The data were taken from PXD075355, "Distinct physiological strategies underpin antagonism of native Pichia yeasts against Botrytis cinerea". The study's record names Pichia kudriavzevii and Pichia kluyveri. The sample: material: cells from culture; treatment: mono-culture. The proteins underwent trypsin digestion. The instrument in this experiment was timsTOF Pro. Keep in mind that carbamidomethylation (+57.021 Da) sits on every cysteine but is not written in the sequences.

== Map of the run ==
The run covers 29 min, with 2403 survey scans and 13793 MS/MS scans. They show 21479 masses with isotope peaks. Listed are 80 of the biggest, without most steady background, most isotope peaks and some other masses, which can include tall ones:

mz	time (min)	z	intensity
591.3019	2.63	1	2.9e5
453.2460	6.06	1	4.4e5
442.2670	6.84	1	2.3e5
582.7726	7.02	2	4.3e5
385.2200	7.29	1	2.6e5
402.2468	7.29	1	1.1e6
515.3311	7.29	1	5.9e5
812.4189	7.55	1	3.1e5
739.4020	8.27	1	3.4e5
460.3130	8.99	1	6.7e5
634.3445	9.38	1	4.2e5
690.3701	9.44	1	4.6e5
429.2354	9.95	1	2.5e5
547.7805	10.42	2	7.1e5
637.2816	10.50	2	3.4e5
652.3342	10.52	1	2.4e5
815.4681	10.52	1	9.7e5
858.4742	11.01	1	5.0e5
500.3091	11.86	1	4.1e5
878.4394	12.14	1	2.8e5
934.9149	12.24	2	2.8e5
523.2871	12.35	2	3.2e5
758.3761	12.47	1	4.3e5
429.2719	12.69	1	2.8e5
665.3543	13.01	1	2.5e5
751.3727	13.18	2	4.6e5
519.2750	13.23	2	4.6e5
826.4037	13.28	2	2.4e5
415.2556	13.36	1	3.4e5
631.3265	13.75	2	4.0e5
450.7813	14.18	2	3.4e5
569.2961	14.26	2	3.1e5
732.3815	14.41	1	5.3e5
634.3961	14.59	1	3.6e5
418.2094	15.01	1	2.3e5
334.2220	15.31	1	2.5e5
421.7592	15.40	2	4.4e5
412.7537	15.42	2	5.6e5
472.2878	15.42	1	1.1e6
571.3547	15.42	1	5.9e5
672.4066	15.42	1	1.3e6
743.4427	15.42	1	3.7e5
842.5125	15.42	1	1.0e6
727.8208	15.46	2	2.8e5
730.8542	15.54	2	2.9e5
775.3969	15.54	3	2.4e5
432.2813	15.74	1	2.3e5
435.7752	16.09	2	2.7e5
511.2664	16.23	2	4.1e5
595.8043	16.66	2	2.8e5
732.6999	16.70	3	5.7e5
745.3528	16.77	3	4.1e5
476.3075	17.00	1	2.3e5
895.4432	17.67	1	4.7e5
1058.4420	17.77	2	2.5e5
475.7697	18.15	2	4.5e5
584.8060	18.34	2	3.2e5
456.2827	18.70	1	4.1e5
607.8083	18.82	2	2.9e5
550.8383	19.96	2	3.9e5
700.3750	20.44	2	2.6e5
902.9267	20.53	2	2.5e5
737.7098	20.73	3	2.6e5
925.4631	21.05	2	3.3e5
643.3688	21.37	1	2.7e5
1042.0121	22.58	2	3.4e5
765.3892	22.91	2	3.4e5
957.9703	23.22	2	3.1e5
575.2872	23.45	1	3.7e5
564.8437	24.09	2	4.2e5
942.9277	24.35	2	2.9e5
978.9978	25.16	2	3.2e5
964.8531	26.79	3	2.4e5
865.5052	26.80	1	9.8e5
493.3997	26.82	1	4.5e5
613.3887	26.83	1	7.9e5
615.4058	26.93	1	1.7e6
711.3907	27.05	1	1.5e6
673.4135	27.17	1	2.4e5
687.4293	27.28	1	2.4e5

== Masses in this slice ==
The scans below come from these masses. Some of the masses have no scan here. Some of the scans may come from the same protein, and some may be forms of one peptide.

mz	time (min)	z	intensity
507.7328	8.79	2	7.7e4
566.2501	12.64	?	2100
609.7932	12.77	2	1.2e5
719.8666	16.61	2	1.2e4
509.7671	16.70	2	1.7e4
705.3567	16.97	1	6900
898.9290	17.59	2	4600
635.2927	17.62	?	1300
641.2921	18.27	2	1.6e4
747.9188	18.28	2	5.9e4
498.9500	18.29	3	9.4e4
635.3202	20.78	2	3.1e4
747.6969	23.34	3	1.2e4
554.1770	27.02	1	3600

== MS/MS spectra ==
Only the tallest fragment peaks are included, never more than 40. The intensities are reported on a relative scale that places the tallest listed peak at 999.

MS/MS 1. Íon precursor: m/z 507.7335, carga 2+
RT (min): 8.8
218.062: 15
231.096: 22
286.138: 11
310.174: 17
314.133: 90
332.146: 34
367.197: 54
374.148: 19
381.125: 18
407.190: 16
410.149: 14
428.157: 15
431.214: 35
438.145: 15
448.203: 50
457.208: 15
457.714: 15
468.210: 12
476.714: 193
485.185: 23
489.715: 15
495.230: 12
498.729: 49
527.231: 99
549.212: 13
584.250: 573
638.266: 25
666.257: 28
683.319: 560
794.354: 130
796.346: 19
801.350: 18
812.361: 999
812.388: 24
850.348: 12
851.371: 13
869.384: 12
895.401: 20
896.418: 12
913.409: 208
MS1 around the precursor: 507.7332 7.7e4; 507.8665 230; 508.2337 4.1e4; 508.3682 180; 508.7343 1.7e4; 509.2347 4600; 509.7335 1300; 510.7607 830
Labelled peaks:
* 310.174 = y2 +YK
* 367.197 = y3 +G
* 527.231 = y4 +C
* 584.250 = y5 +G
* 683.319 = y6 +V
* 812.361 = y7 +E
* 913.409 = y8 +T
* 457.208 = y8(2+)
* 332.146 = b3 +TTE
* 431.214 = b4 +V
* 794.354 = y7-18
* 895.401 = y8-18
* 448.203 = y8-18(2+)
* 314.133 = b3-18
* 850.348 = b8-18
* 498.729 = precursor-18(2+)
* 231.096 = internal TE
* 286.138 = internal EVG
* 374.148 = internal VGCG
* 381.125 = internal CGY
* 438.145 = internal GCGY
Assignment: TTEVGCGYK - 0.99
Protein: SCP domain-containing protein (CAS74_000890, A0A1Z8JVK7)

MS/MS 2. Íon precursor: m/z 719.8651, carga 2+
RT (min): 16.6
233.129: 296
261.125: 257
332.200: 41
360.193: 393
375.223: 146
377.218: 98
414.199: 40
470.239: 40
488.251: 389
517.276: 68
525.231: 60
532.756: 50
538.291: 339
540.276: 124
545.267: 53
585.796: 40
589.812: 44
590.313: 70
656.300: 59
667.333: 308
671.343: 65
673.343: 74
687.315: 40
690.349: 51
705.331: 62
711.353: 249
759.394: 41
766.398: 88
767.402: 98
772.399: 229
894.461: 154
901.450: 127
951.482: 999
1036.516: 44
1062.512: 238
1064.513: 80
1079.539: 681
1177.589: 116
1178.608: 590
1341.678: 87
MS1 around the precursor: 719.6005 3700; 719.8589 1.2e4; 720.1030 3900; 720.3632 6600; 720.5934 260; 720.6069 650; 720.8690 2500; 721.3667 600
Labelled peaks:
* 375.223 = y3 +LDK
* 538.291 = y4 +Y
* 667.333 = y5 +E
* 766.398 = y6 +V
* 894.461 = y7 +Q
* 951.482 = y8 +G
* 1079.539 = y9 +Q
* 540.276 = y9(2+)
* 1178.608 = y10 +V
* 589.812 = y10(2+)
* 1341.678 = y11 +Y
* 671.343 = y11(2+)
* 261.125 = b2 +PY
* 360.193 = b3 +V
* 488.251 = b4 +Q
* 545.267 = b5 +G
* 673.343 = b6 +Q
* 772.399 = b7 +V
* 901.450 = b8 +E
* 1064.513 = b9 +Y
* 1177.589 = b10 +L
* 1062.512 = y9-17
* 470.239 = b4-18
* 656.300 = b6-17
* 233.129 = a2
* 332.200 = a3
* 517.276 = a5
* 1036.516 = a9
* 711.353 = precursor-17(2+)
* 414.199 = internal GQVE
Assignment: PYVQGQVEYLDK - 0.99
Protein: Glucan 1,3-beta-glucosidase (BOH78_1483, A0A1V2LQG4)

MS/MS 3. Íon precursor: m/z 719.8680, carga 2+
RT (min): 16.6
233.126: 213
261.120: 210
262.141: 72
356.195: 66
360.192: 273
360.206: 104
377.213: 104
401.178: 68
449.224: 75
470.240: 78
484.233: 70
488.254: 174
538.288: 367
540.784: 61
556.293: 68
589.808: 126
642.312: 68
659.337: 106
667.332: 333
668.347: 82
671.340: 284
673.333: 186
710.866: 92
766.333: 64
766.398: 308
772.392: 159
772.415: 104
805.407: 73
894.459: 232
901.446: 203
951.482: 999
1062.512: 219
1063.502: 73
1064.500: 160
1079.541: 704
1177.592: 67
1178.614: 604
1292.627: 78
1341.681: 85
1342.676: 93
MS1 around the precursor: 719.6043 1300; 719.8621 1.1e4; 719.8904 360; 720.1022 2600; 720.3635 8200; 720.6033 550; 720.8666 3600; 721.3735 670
Same precursor as scan 2 and at about the same time. Shared peaks include scan 2's y6, y7, y8, y9, y10, y10(2+), y11 and y11(2+).
Labelled peaks:
* 262.141 = y2 +DK
* 538.288 = y4 +YL
* 667.332 = y5 +E
* 766.398 = y6 +V
* 894.459 = y7 +Q
* 951.482 = y8 +G
* 1079.541 = y9 +Q
* 1178.614 = y10 +V
* 589.808 = y10(2+)
* 1341.681 = y11 +Y
* 671.340 = y11(2+)
* 261.120 = b2 +PY
* 360.192 = b3 +V
* 488.254 = b4 +Q
* 673.333 = b6 +GQ
* 772.392 = b7 +V
* 901.446 = b8 +E
* 1064.500 = b9 +Y
* 1177.592 = b10 +L
* 1292.627 = b11 +D
* 1062.512 = y9-17
* 470.240 = b4-18
* 233.126 = a2
* 710.866 = precursor-18(2+)
* 1342.676 = y11+i
Assignment: PYVQGQVEYLDK - 0.99
Protein: Glucan 1,3-beta-glucosidase (BOH78_1483, A0A1V2LQG4)

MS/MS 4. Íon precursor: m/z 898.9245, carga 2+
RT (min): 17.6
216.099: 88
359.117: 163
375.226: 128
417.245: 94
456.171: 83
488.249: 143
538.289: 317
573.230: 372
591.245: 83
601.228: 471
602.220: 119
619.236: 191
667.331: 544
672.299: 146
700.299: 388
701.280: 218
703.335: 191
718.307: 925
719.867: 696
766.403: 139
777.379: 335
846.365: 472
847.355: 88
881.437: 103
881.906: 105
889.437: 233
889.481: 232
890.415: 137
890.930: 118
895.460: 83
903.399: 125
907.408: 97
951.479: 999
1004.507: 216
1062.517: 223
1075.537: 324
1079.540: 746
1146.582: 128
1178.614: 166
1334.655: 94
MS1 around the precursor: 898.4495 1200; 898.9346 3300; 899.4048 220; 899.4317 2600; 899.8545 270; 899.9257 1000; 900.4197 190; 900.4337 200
Against scan 3, the neutral mass is about 358.11 Da heavier. Recurring here: that scan's y4, y5, y6, y8, y9 and y10. Moved by the same mass: that scan's b2 to 619.236 (b5 here), b3 to 718.307 (b6 here), b4 to 846.365 (b7 here).
Labelled peaks:
* 375.226 = y3 +LDK
* 538.289 = y4 +Y
* 667.331 = y5 +E
* 766.403 = y6 +V
* 951.479 = y8 +GQ
* 1079.540 = y9 +Q
* 1178.614 = y10 +V
* 719.867 = y12(2+) +PY
* 777.379 = y13(2+) +D
* 359.117 = b3 +END
* 456.171 = b4 +P
* 619.236 = b5 +Y
* 718.307 = b6 +V
* 846.365 = b7 +Q
* 1062.517 = y9-17
* 601.228 = b5-18
* 700.299 = b6-18
* 701.280 = b6-17
* 216.099 = a2
* 591.245 = a5
* 890.415 = precursor-17(2+)
* 488.249 = internal PYVQ
Assignment: ENDPYVQGQVEYLDK - 0.99
Protein: Glucan 1,3-beta-glucosidase (BOH78_1483, A0A1V2LQG4)

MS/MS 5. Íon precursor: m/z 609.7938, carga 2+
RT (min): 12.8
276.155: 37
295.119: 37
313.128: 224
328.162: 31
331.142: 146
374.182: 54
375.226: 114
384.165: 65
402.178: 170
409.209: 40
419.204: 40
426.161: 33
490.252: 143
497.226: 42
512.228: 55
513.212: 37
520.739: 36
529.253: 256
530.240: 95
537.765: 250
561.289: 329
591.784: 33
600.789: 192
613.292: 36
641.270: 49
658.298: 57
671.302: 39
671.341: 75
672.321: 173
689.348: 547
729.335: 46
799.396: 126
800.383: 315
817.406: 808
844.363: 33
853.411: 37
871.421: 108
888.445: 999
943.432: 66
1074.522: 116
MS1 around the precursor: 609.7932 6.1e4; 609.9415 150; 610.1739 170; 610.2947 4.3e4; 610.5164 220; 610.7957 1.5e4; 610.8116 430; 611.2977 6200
Labelled peaks:
* 276.155 = y2 +EK
* 375.226 = y3 +V
* 490.252 = y4 +D
* 561.289 = y5 +A
* 689.348 = y6 +Q
* 817.406 = y7 +Q
* 409.209 = y7(2+)
* 888.445 = y8 +A
* 1074.522 = y9 +W
* 537.765 = y9(2+)
* 331.142 = b3 +GSW
* 402.178 = b4 +A
* 530.240 = b5 +Q
* 658.298 = b6 +Q
* 729.335 = b7 +A
* 844.363 = b8 +D
* 943.432 = b9 +V
* 671.341 = y6-18
* 672.321 = y6-17
* 799.396 = y7-18
* 800.383 = y7-17
* 871.421 = y8-17
* 529.253 = y9-17(2+)
* 313.128 = b3-18
* 384.165 = b4-18
* 512.228 = b5-18
* 513.212 = b5-17
* 641.270 = b6-17
* 374.182 = a4
* 600.789 = precursor-18(2+)
* 328.162 = internal AQQ
Assignment: GSWAQQADVEK - 0.99
Protein: Peptidase A1 domain-containing protein (C5L36_0E02570, A0A2U9R9Y6)

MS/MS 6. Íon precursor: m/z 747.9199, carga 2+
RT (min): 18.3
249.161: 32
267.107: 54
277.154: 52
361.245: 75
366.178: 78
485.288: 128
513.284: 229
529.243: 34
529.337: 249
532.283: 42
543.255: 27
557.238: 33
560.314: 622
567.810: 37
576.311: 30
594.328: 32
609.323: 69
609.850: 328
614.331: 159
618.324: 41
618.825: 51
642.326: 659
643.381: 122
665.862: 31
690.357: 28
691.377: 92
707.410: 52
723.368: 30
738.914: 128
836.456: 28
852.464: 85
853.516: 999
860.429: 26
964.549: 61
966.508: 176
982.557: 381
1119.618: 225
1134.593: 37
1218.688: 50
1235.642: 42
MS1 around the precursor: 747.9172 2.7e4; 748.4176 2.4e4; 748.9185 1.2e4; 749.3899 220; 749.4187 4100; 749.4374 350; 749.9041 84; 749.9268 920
Labelled peaks:
* 361.245 = y3 +TLK
* 529.337 = y5 +PA
* 643.381 = y6 +N
* 853.516 = y8 +PI
* 982.557 = y9 +E
* 1119.618 = y10 +H
* 560.314 = y10(2+)
* 1218.688 = y11 +V
* 609.850 = y11(2+)
* 691.377 = y12(2+) +Y
* 277.154 = b2 +LY
* 513.284 = b4 +VH
* 642.326 = b5 +E
* 852.464 = b7 +PI
* 966.508 = b8 +N
* 532.283 = b9(2+) +P
* 1134.593 = b10 +A
* 567.810 = b10(2+)
* 1235.642 = b11 +T
* 618.324 = b11(2+)
* 964.549 = y9-18
* 609.323 = b11-18(2+)
* 665.862 = b12-18(2+)
* 249.161 = a2
* 485.288 = a4
* 614.331 = a5
* 738.914 = precursor-18(2+)
* 267.107 = internal HE
* 366.178 = internal VHE
* 529.243 = internal YVHE
* 594.328 = internal PINPAT
* 618.825 = b11(2+)+i
Assignment: LYVHEPINPATLK - 0.99
Protein: SCP domain-containing protein (CAS74_000890, A0A1Z8JVK7)

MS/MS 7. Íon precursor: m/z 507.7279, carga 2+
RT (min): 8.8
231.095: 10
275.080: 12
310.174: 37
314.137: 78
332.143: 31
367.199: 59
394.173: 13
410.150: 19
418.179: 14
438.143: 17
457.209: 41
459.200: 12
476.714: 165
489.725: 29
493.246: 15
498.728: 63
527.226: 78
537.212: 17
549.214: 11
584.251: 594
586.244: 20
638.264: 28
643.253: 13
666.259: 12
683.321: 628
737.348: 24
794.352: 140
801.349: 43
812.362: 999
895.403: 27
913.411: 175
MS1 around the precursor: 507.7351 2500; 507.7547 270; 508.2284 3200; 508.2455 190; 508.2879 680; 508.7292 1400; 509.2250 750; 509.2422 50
Same precursor as scan 1 and at about the same time. Shared peaks include that scan's y2, y3, y4, y5, y6, y7, y8 and y8(2+).
Labelled peaks:
* 310.174 = y2 +YK
* 367.199 = y3 +G
* 527.226 = y4 +C
* 584.251 = y5 +G
* 683.321 = y6 +V
* 812.362 = y7 +E
* 913.411 = y8 +T
* 457.209 = y8(2+)
* 332.143 = b3 +TTE
* 794.352 = y7-18
* 895.403 = y8-18
* 314.137 = b3-18
* 498.728 = precursor-18(2+)
* 275.080 = internal GCG
* 438.143 = internal GCGY
Assignment: TTEVGCGYK - 0.90
Protein: SCP domain-containing protein (CAS74_000890, A0A1Z8JVK7)

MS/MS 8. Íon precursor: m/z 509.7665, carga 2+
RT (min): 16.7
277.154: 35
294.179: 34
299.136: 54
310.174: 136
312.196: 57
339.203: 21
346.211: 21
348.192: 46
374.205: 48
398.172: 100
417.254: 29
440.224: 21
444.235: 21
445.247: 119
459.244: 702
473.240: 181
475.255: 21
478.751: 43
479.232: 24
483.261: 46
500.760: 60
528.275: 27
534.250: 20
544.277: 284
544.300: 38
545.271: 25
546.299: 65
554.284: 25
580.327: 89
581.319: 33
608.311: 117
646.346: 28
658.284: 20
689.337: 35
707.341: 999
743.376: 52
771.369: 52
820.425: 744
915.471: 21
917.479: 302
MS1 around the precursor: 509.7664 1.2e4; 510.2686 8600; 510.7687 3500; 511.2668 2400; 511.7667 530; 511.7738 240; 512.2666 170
Labelled peaks:
* 310.174 = y2 +YK
* 473.240 = y3 +Y
* 544.277 = y4 +A
* 707.341 = y5 +Y
* 820.425 = y6 +L
* 917.479 = y7 +P
* 459.244 = y7(2+)
* 312.196 = b3 +TPL
* 475.255 = b4 +Y
* 546.299 = b5 +A
* 294.179 = b3-18
* 500.760 = precursor-18(2+)
* 277.154 = internal LY
* 348.192 = internal LYA
* 374.205 = internal PLY
* 398.172 = internal YAY
* 445.247 = internal PLYA
* 608.311 = internal PLYAY
* 771.369 = internal PLYAYY
Assignment: TPLYAYYK - 0.99
Protein: Peptidase A1 domain-containing protein (C5L36_0E02570, A0A2U9R9Y6)

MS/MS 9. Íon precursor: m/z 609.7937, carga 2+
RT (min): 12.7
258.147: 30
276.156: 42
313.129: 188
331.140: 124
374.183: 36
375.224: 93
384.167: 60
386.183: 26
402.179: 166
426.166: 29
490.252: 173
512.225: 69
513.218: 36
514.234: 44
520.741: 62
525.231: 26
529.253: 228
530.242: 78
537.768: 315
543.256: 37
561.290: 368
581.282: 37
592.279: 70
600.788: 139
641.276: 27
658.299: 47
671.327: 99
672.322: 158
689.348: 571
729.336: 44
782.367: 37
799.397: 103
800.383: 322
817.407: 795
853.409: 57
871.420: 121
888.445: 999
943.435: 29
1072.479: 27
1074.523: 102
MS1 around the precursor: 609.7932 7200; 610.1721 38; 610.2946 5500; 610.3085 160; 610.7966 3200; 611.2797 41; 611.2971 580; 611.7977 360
Same precursor as scan 5 and at about the same time. The peaks in common include that scan's y3, y4, y5, y6, y7, y8, y9 and y9(2+).
Labelled peaks:
* 276.156 = y2 +EK
* 375.224 = y3 +V
* 490.252 = y4 +D
* 561.290 = y5 +A
* 689.348 = y6 +Q
* 817.407 = y7 +Q
* 888.445 = y8 +A
* 1074.523 = y9 +W
* 537.768 = y9(2+)
* 581.282 = y10(2+) +S
* 331.140 = b3 +GSW
* 402.179 = b4 +A
* 530.242 = b5 +Q
* 658.299 = b6 +Q
* 729.336 = b7 +A
* 943.435 = b9 +DV
* 1072.479 = b10 +E
* 258.147 = y2-18
* 672.322 = y6-17
* 799.397 = y7-18
* 800.383 = y7-17
* 871.420 = y8-17
* 529.253 = y9-17(2+)
* 313.129 = b3-18
* 384.167 = b4-18
* 512.225 = b5-18
* 641.276 = b6-17
* 374.183 = a4
* 600.788 = precursor-18(2+)
* 386.183 = internal WAQ
Assignment: GSWAQQADVEK - 0.99
Protein: Peptidase A1 domain-containing protein (C5L36_0E02570, A0A2U9R9Y6)

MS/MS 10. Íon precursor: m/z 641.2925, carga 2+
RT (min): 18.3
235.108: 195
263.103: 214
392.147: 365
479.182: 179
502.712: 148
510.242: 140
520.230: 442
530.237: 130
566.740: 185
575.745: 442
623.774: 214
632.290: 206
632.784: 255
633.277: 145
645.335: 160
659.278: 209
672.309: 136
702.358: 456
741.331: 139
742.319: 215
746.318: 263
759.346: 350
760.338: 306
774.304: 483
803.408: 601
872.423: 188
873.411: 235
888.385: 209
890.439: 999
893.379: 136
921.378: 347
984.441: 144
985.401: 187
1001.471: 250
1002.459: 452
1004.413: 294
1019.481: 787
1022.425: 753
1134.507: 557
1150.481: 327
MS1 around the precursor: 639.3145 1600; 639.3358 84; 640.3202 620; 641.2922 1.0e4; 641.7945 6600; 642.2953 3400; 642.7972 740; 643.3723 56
Labelled peaks:
* 645.335 = y5
* 702.358 = y6 +G
* 803.408 = y7 +T
* 890.439 = y8 +S
* 1019.481 = y9 +E
* 510.242 = y9(2+)
* 1134.507 = y10 +D
* 263.103 = b2 +FD
* 392.147 = b3 +E
* 479.182 = b4 +S
* 774.304 = b7 +TGH
* 921.378 = b8 +F
* 1022.425 = b9 +T
* 1150.481 = b10 +Q
* 575.745 = b10(2+)
* 872.423 = y8-18
* 873.411 = y8-17
* 1001.471 = y9-18
* 1002.459 = y9-17
* 1004.413 = b9-18
* 502.712 = b9-18(2+)
* 566.740 = b10-18(2+)
* 235.108 = a2
* 893.379 = a8
* 632.290 = precursor-18(2+)
* 632.784 = precursor-17(2+)
Assignment: FDESTGHFTQL - 0.99
Protein: SCP domain-containing protein (CAS74_000890, A0A1Z8JVK7)

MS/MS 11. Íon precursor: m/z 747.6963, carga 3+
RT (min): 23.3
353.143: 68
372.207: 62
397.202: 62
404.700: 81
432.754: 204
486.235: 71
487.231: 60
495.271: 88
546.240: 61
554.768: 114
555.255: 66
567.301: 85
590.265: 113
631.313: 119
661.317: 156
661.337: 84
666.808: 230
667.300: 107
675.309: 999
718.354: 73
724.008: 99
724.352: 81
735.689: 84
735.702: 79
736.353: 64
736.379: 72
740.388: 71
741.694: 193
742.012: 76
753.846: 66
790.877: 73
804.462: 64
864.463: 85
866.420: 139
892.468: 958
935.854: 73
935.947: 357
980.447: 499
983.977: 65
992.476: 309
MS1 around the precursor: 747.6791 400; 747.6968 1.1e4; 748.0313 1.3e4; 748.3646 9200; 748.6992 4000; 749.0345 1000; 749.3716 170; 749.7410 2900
Labelled peaks:
* 661.317 = y6
* 404.700 = y7(2+) +F
* 980.447 = y9 +N(deam)G
* 675.309 = y13(2+)
* 935.947 = y18(2+)
* 992.476 = y19(2+) +I
* 486.235 = b4
* 736.379 = b6 +LH
* 397.202 = b7(2+) +G
* 892.468 = b8 +V
* 495.271 = b9(2+) +P
* 567.301 = b11(2+) +GS
* 631.313 = b12(2+) +Q
* 790.877 = b15(2+) +N(deam)GF
* 546.240 = y10-17(2+)
* 983.977 = y19-17(2+)
* 718.354 = b6-18
* 741.694 = precursor-18(3+)
* 742.012 = precursor-17(3+)
Assignment: AWIDLHGVPGSQN(deam)GFDNSGLR - 0.95
Protein: Glucan 1,3-beta-glucosidase (BOH78_1483, A0A1V2LQG4)

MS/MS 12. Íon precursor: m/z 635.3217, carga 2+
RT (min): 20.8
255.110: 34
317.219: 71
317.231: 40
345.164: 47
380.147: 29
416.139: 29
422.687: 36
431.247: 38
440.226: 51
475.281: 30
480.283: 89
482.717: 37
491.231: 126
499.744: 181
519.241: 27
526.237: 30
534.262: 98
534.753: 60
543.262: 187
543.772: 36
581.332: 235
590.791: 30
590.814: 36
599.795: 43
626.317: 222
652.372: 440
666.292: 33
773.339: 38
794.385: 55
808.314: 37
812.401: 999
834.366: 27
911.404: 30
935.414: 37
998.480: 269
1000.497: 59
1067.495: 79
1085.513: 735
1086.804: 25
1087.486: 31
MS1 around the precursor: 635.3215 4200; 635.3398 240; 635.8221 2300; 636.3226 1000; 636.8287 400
Labelled peaks:
* 317.219 = y3 +GLK
* 480.283 = y4 +Y
* 581.332 = y5 +T
* 652.372 = y6 +A
* 812.401 = y7 +C
* 998.480 = y8 +W
* 499.744 = y8(2+)
* 1085.513 = y9 +S
* 543.262 = y9(2+)
* 794.385 = y7-18
* 491.231 = y8-17(2+)
* 1067.495 = y9-18
* 440.226 = b4-18
* 935.414 = b8-18
* 626.317 = precursor-18(2+)
Assignment: ALSWCATYGLK - 0.99
Protein: Glucan 1,3-beta-glucosidase (BOH78_1483, A0A1V2LQG4)

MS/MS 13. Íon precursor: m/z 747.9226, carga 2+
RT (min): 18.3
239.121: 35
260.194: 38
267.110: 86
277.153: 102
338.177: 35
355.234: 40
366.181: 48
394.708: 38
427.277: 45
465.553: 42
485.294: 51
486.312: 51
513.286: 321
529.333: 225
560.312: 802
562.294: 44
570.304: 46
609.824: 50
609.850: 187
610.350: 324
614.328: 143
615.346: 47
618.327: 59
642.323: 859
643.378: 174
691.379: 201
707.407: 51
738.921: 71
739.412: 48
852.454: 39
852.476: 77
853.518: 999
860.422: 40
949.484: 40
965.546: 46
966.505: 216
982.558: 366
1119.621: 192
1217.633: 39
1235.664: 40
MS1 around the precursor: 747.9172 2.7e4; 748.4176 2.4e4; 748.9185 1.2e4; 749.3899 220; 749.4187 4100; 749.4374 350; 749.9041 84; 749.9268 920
Same precursor as scan 6 and at about the same time. Shared peaks include scan 6's y5, y6, y8, y9, y10, y10(2+), y11(2+) and y12(2+).
Labelled peaks:
* 260.194 = y2 +LK
* 529.333 = y5 +PAT
* 643.378 = y6 +N
* 853.518 = y8 +PI
* 982.558 = y9 +E
* 1119.621 = y10 +H
* 560.312 = y10(2+)
* 609.850 = y11(2+) +V
* 691.379 = y12(2+) +Y
* 277.153 = b2 +LY
* 513.286 = b4 +VH
* 642.323 = b5 +E
* 852.454 = b7 +PI
* 966.505 = b8 +N
* 1235.664 = b11 +PAT
* 618.327 = b11(2+)
* 965.546 = y9-17
* 949.484 = b8-17
* 1217.633 = b11-18
* 614.328 = a5
* 738.921 = precursor-18(2+)
* 739.412 = precursor-17(2+)
* 267.110 = internal HE
* 366.181 = internal VHE
Assignment: LYVHEPINPATLK - 0.99
Protein: SCP domain-containing protein (CAS74_000890, A0A1Z8JVK7)

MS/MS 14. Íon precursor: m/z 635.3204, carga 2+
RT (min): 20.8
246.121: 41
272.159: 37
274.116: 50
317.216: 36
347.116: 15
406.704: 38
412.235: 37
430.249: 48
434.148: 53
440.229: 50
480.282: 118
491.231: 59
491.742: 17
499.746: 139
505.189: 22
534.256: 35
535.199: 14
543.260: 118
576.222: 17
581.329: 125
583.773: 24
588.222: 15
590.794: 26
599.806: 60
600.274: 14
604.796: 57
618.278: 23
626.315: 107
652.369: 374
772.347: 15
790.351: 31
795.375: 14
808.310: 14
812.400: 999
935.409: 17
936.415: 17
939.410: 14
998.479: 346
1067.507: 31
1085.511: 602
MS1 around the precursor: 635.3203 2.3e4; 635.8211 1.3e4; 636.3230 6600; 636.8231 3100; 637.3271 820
The same precursor as scan 12 and at about the same time. The peaks in common include scan 12's y4, y5, y6, y7, y8, y8(2+), y9 and y9(2+).
Labelled peaks:
* 317.216 = y3 +GLK
* 480.282 = y4 +Y
* 581.329 = y5 +T
* 652.369 = y6 +A
* 812.400 = y7 +C
* 406.704 = y7(2+)
* 998.479 = y8 +W
* 499.746 = y8(2+)
* 1085.511 = y9 +S
* 543.260 = y9(2+)
* 599.806 = y10(2+) +L
* 272.159 = b3 +ALS
* 618.278 = b5 +WC
* 790.351 = b7 +AT
* 795.375 = y7-17
* 491.231 = y8-17(2+)
* 1067.507 = y9-18
* 534.256 = y9-18(2+)
* 590.794 = y10-18(2+)
* 440.229 = b4-18
* 772.347 = b7-18
* 935.409 = b8-18
* 626.315 = precursor-18(2+)
* 347.116 = internal WC
* 434.148 = internal SWC
* 505.189 = internal SWCA
* 936.415 = b8-18+i
Assignment: ALSWCATYGLK - 0.99
Protein: Glucan 1,3-beta-glucosidase (BOH78_1483, A0A1V2LQG4)

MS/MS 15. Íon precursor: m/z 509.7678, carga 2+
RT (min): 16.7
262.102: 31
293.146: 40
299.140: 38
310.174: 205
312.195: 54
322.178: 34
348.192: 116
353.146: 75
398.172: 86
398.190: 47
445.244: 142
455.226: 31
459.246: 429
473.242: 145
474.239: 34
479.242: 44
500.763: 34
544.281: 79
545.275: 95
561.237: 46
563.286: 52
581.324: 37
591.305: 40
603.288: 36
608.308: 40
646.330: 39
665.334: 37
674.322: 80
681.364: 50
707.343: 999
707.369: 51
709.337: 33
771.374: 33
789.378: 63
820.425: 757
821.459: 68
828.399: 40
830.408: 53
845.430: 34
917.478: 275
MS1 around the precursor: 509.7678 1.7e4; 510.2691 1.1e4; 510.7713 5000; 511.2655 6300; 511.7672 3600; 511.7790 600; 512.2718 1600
The same precursor as scan 8 and at about the same time. Recurring here: that scan's b3, y2, y3, y4, y5, y6, y7 and y7(2+).
Labelled peaks:
* 310.174 = y2 +YK
* 473.242 = y3 +Y
* 544.281 = y4 +A
* 707.343 = y5 +Y
* 820.425 = y6 +L
* 917.478 = y7 +P
* 459.246 = y7(2+)
* 312.195 = b3 +TPL
* 293.146 = y2-17
* 500.763 = precursor-18(2+)
* 348.192 = internal LYA
* 398.172 = internal YAY
* 445.244 = internal PLYA
* 561.237 = internal YAYY
* 608.308 = internal PLYAY
* 771.374 = internal PLYAYY
Assignment: TPLYAYYK - 0.99
Protein: Peptidase A1 domain-containing protein (C5L36_0E02570, A0A2U9R9Y6)

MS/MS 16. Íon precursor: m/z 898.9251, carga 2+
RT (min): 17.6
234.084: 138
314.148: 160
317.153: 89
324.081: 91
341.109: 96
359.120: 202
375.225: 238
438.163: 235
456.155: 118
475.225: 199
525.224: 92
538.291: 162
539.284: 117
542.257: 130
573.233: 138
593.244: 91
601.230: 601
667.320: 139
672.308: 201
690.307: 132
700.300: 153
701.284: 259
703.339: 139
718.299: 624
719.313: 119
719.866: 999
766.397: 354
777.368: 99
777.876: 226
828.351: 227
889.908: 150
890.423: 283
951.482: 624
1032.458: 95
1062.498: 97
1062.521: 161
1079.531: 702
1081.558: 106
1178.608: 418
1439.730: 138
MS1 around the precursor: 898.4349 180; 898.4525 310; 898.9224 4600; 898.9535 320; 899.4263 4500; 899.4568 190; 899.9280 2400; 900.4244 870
Same precursor as scan 4 and at about the same time. The peaks in common include scan 4's y4, y5, y6, y8, y9, y10, y12(2+) and y13(2+).
Labelled peaks:
* 375.225 = y3 +LDK
* 538.291 = y4 +Y
* 667.320 = y5 +E
* 766.397 = y6 +V
* 951.482 = y8 +GQ
* 1079.531 = y9 +Q
* 1178.608 = y10 +V
* 719.866 = y12(2+) +PY
* 777.368 = y13(2+) +D
* 359.120 = b3 +END
* 718.299 = b6 +PYV
* 1062.521 = y9-17
* 341.109 = b3-18
* 438.163 = b4-18
* 601.230 = b5-18
* 700.300 = b6-18
* 701.284 = b6-17
* 828.351 = b7-18
* 690.307 = a6
* 889.908 = precursor-18(2+)
* 890.423 = precursor-17(2+)
* 314.148 = internal QGQ
Assignment: ENDPYVQGQVEYLDK - 0.99
Protein: Glucan 1,3-beta-glucosidase (BOH78_1483, A0A1V2LQG4)

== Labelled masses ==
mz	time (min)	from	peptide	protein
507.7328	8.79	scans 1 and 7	TTEVGCGYK	SCP domain-containing protein (A0A1Z8JVK7)
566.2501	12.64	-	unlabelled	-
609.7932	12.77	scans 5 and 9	GSWAQQADVEK	Peptidase A1 domain-containing protein (A0A2U9R9Y6)
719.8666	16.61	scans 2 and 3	PYVQGQVEYLDK	Glucan 1,3-beta-glucosidase (A0A1V2LQG4)
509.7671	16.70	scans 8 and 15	TPLYAYYK	Peptidase A1 domain-containing protein (A0A2U9R9Y6)
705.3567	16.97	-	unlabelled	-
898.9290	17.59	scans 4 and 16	ENDPYVQGQVEYLDK	Glucan 1,3-beta-glucosidase (A0A1V2LQG4)
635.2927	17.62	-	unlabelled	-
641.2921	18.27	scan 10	FDESTGHFTQL	SCP domain-containing protein (A0A1Z8JVK7)
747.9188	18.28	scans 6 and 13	LYVHEPINPATLK	SCP domain-containing protein (A0A1Z8JVK7)
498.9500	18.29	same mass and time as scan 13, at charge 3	LYVHEPINPATLK	SCP domain-containing protein (A0A1Z8JVK7)
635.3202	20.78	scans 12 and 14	ALSWCATYGLK	Glucan 1,3-beta-glucosidase (A0A1V2LQG4)
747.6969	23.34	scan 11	AWIDLHGVPGSQN(deam)GFDNSGLR	Glucan 1,3-beta-glucosidase (A0A1V2LQG4)
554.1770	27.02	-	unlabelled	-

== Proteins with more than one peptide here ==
- Scans 1, 6, 7, 10 and 13: 3 peptides of SCP domain-containing protein (CAS74_000890, A0A1Z8JVK7). These scans cover residues 288-298, 303-311 and 343-355 of its 361 residues.
- Scans 2, 3, 4, 11, 12, 14 and 16: 4 peptides of Glucan 1,3-beta-glucosidase (BOH78_1483, A0A1V2LQG4). These scans cover residues 125-171 of its 428 residues.
- Scans 5, 8, 9 and 15: 2 peptides of Peptidase A1 domain-containing protein (C5L36_0E02570, A0A2U9R9Y6). These scans cover residues 35-53 of its 652 residues.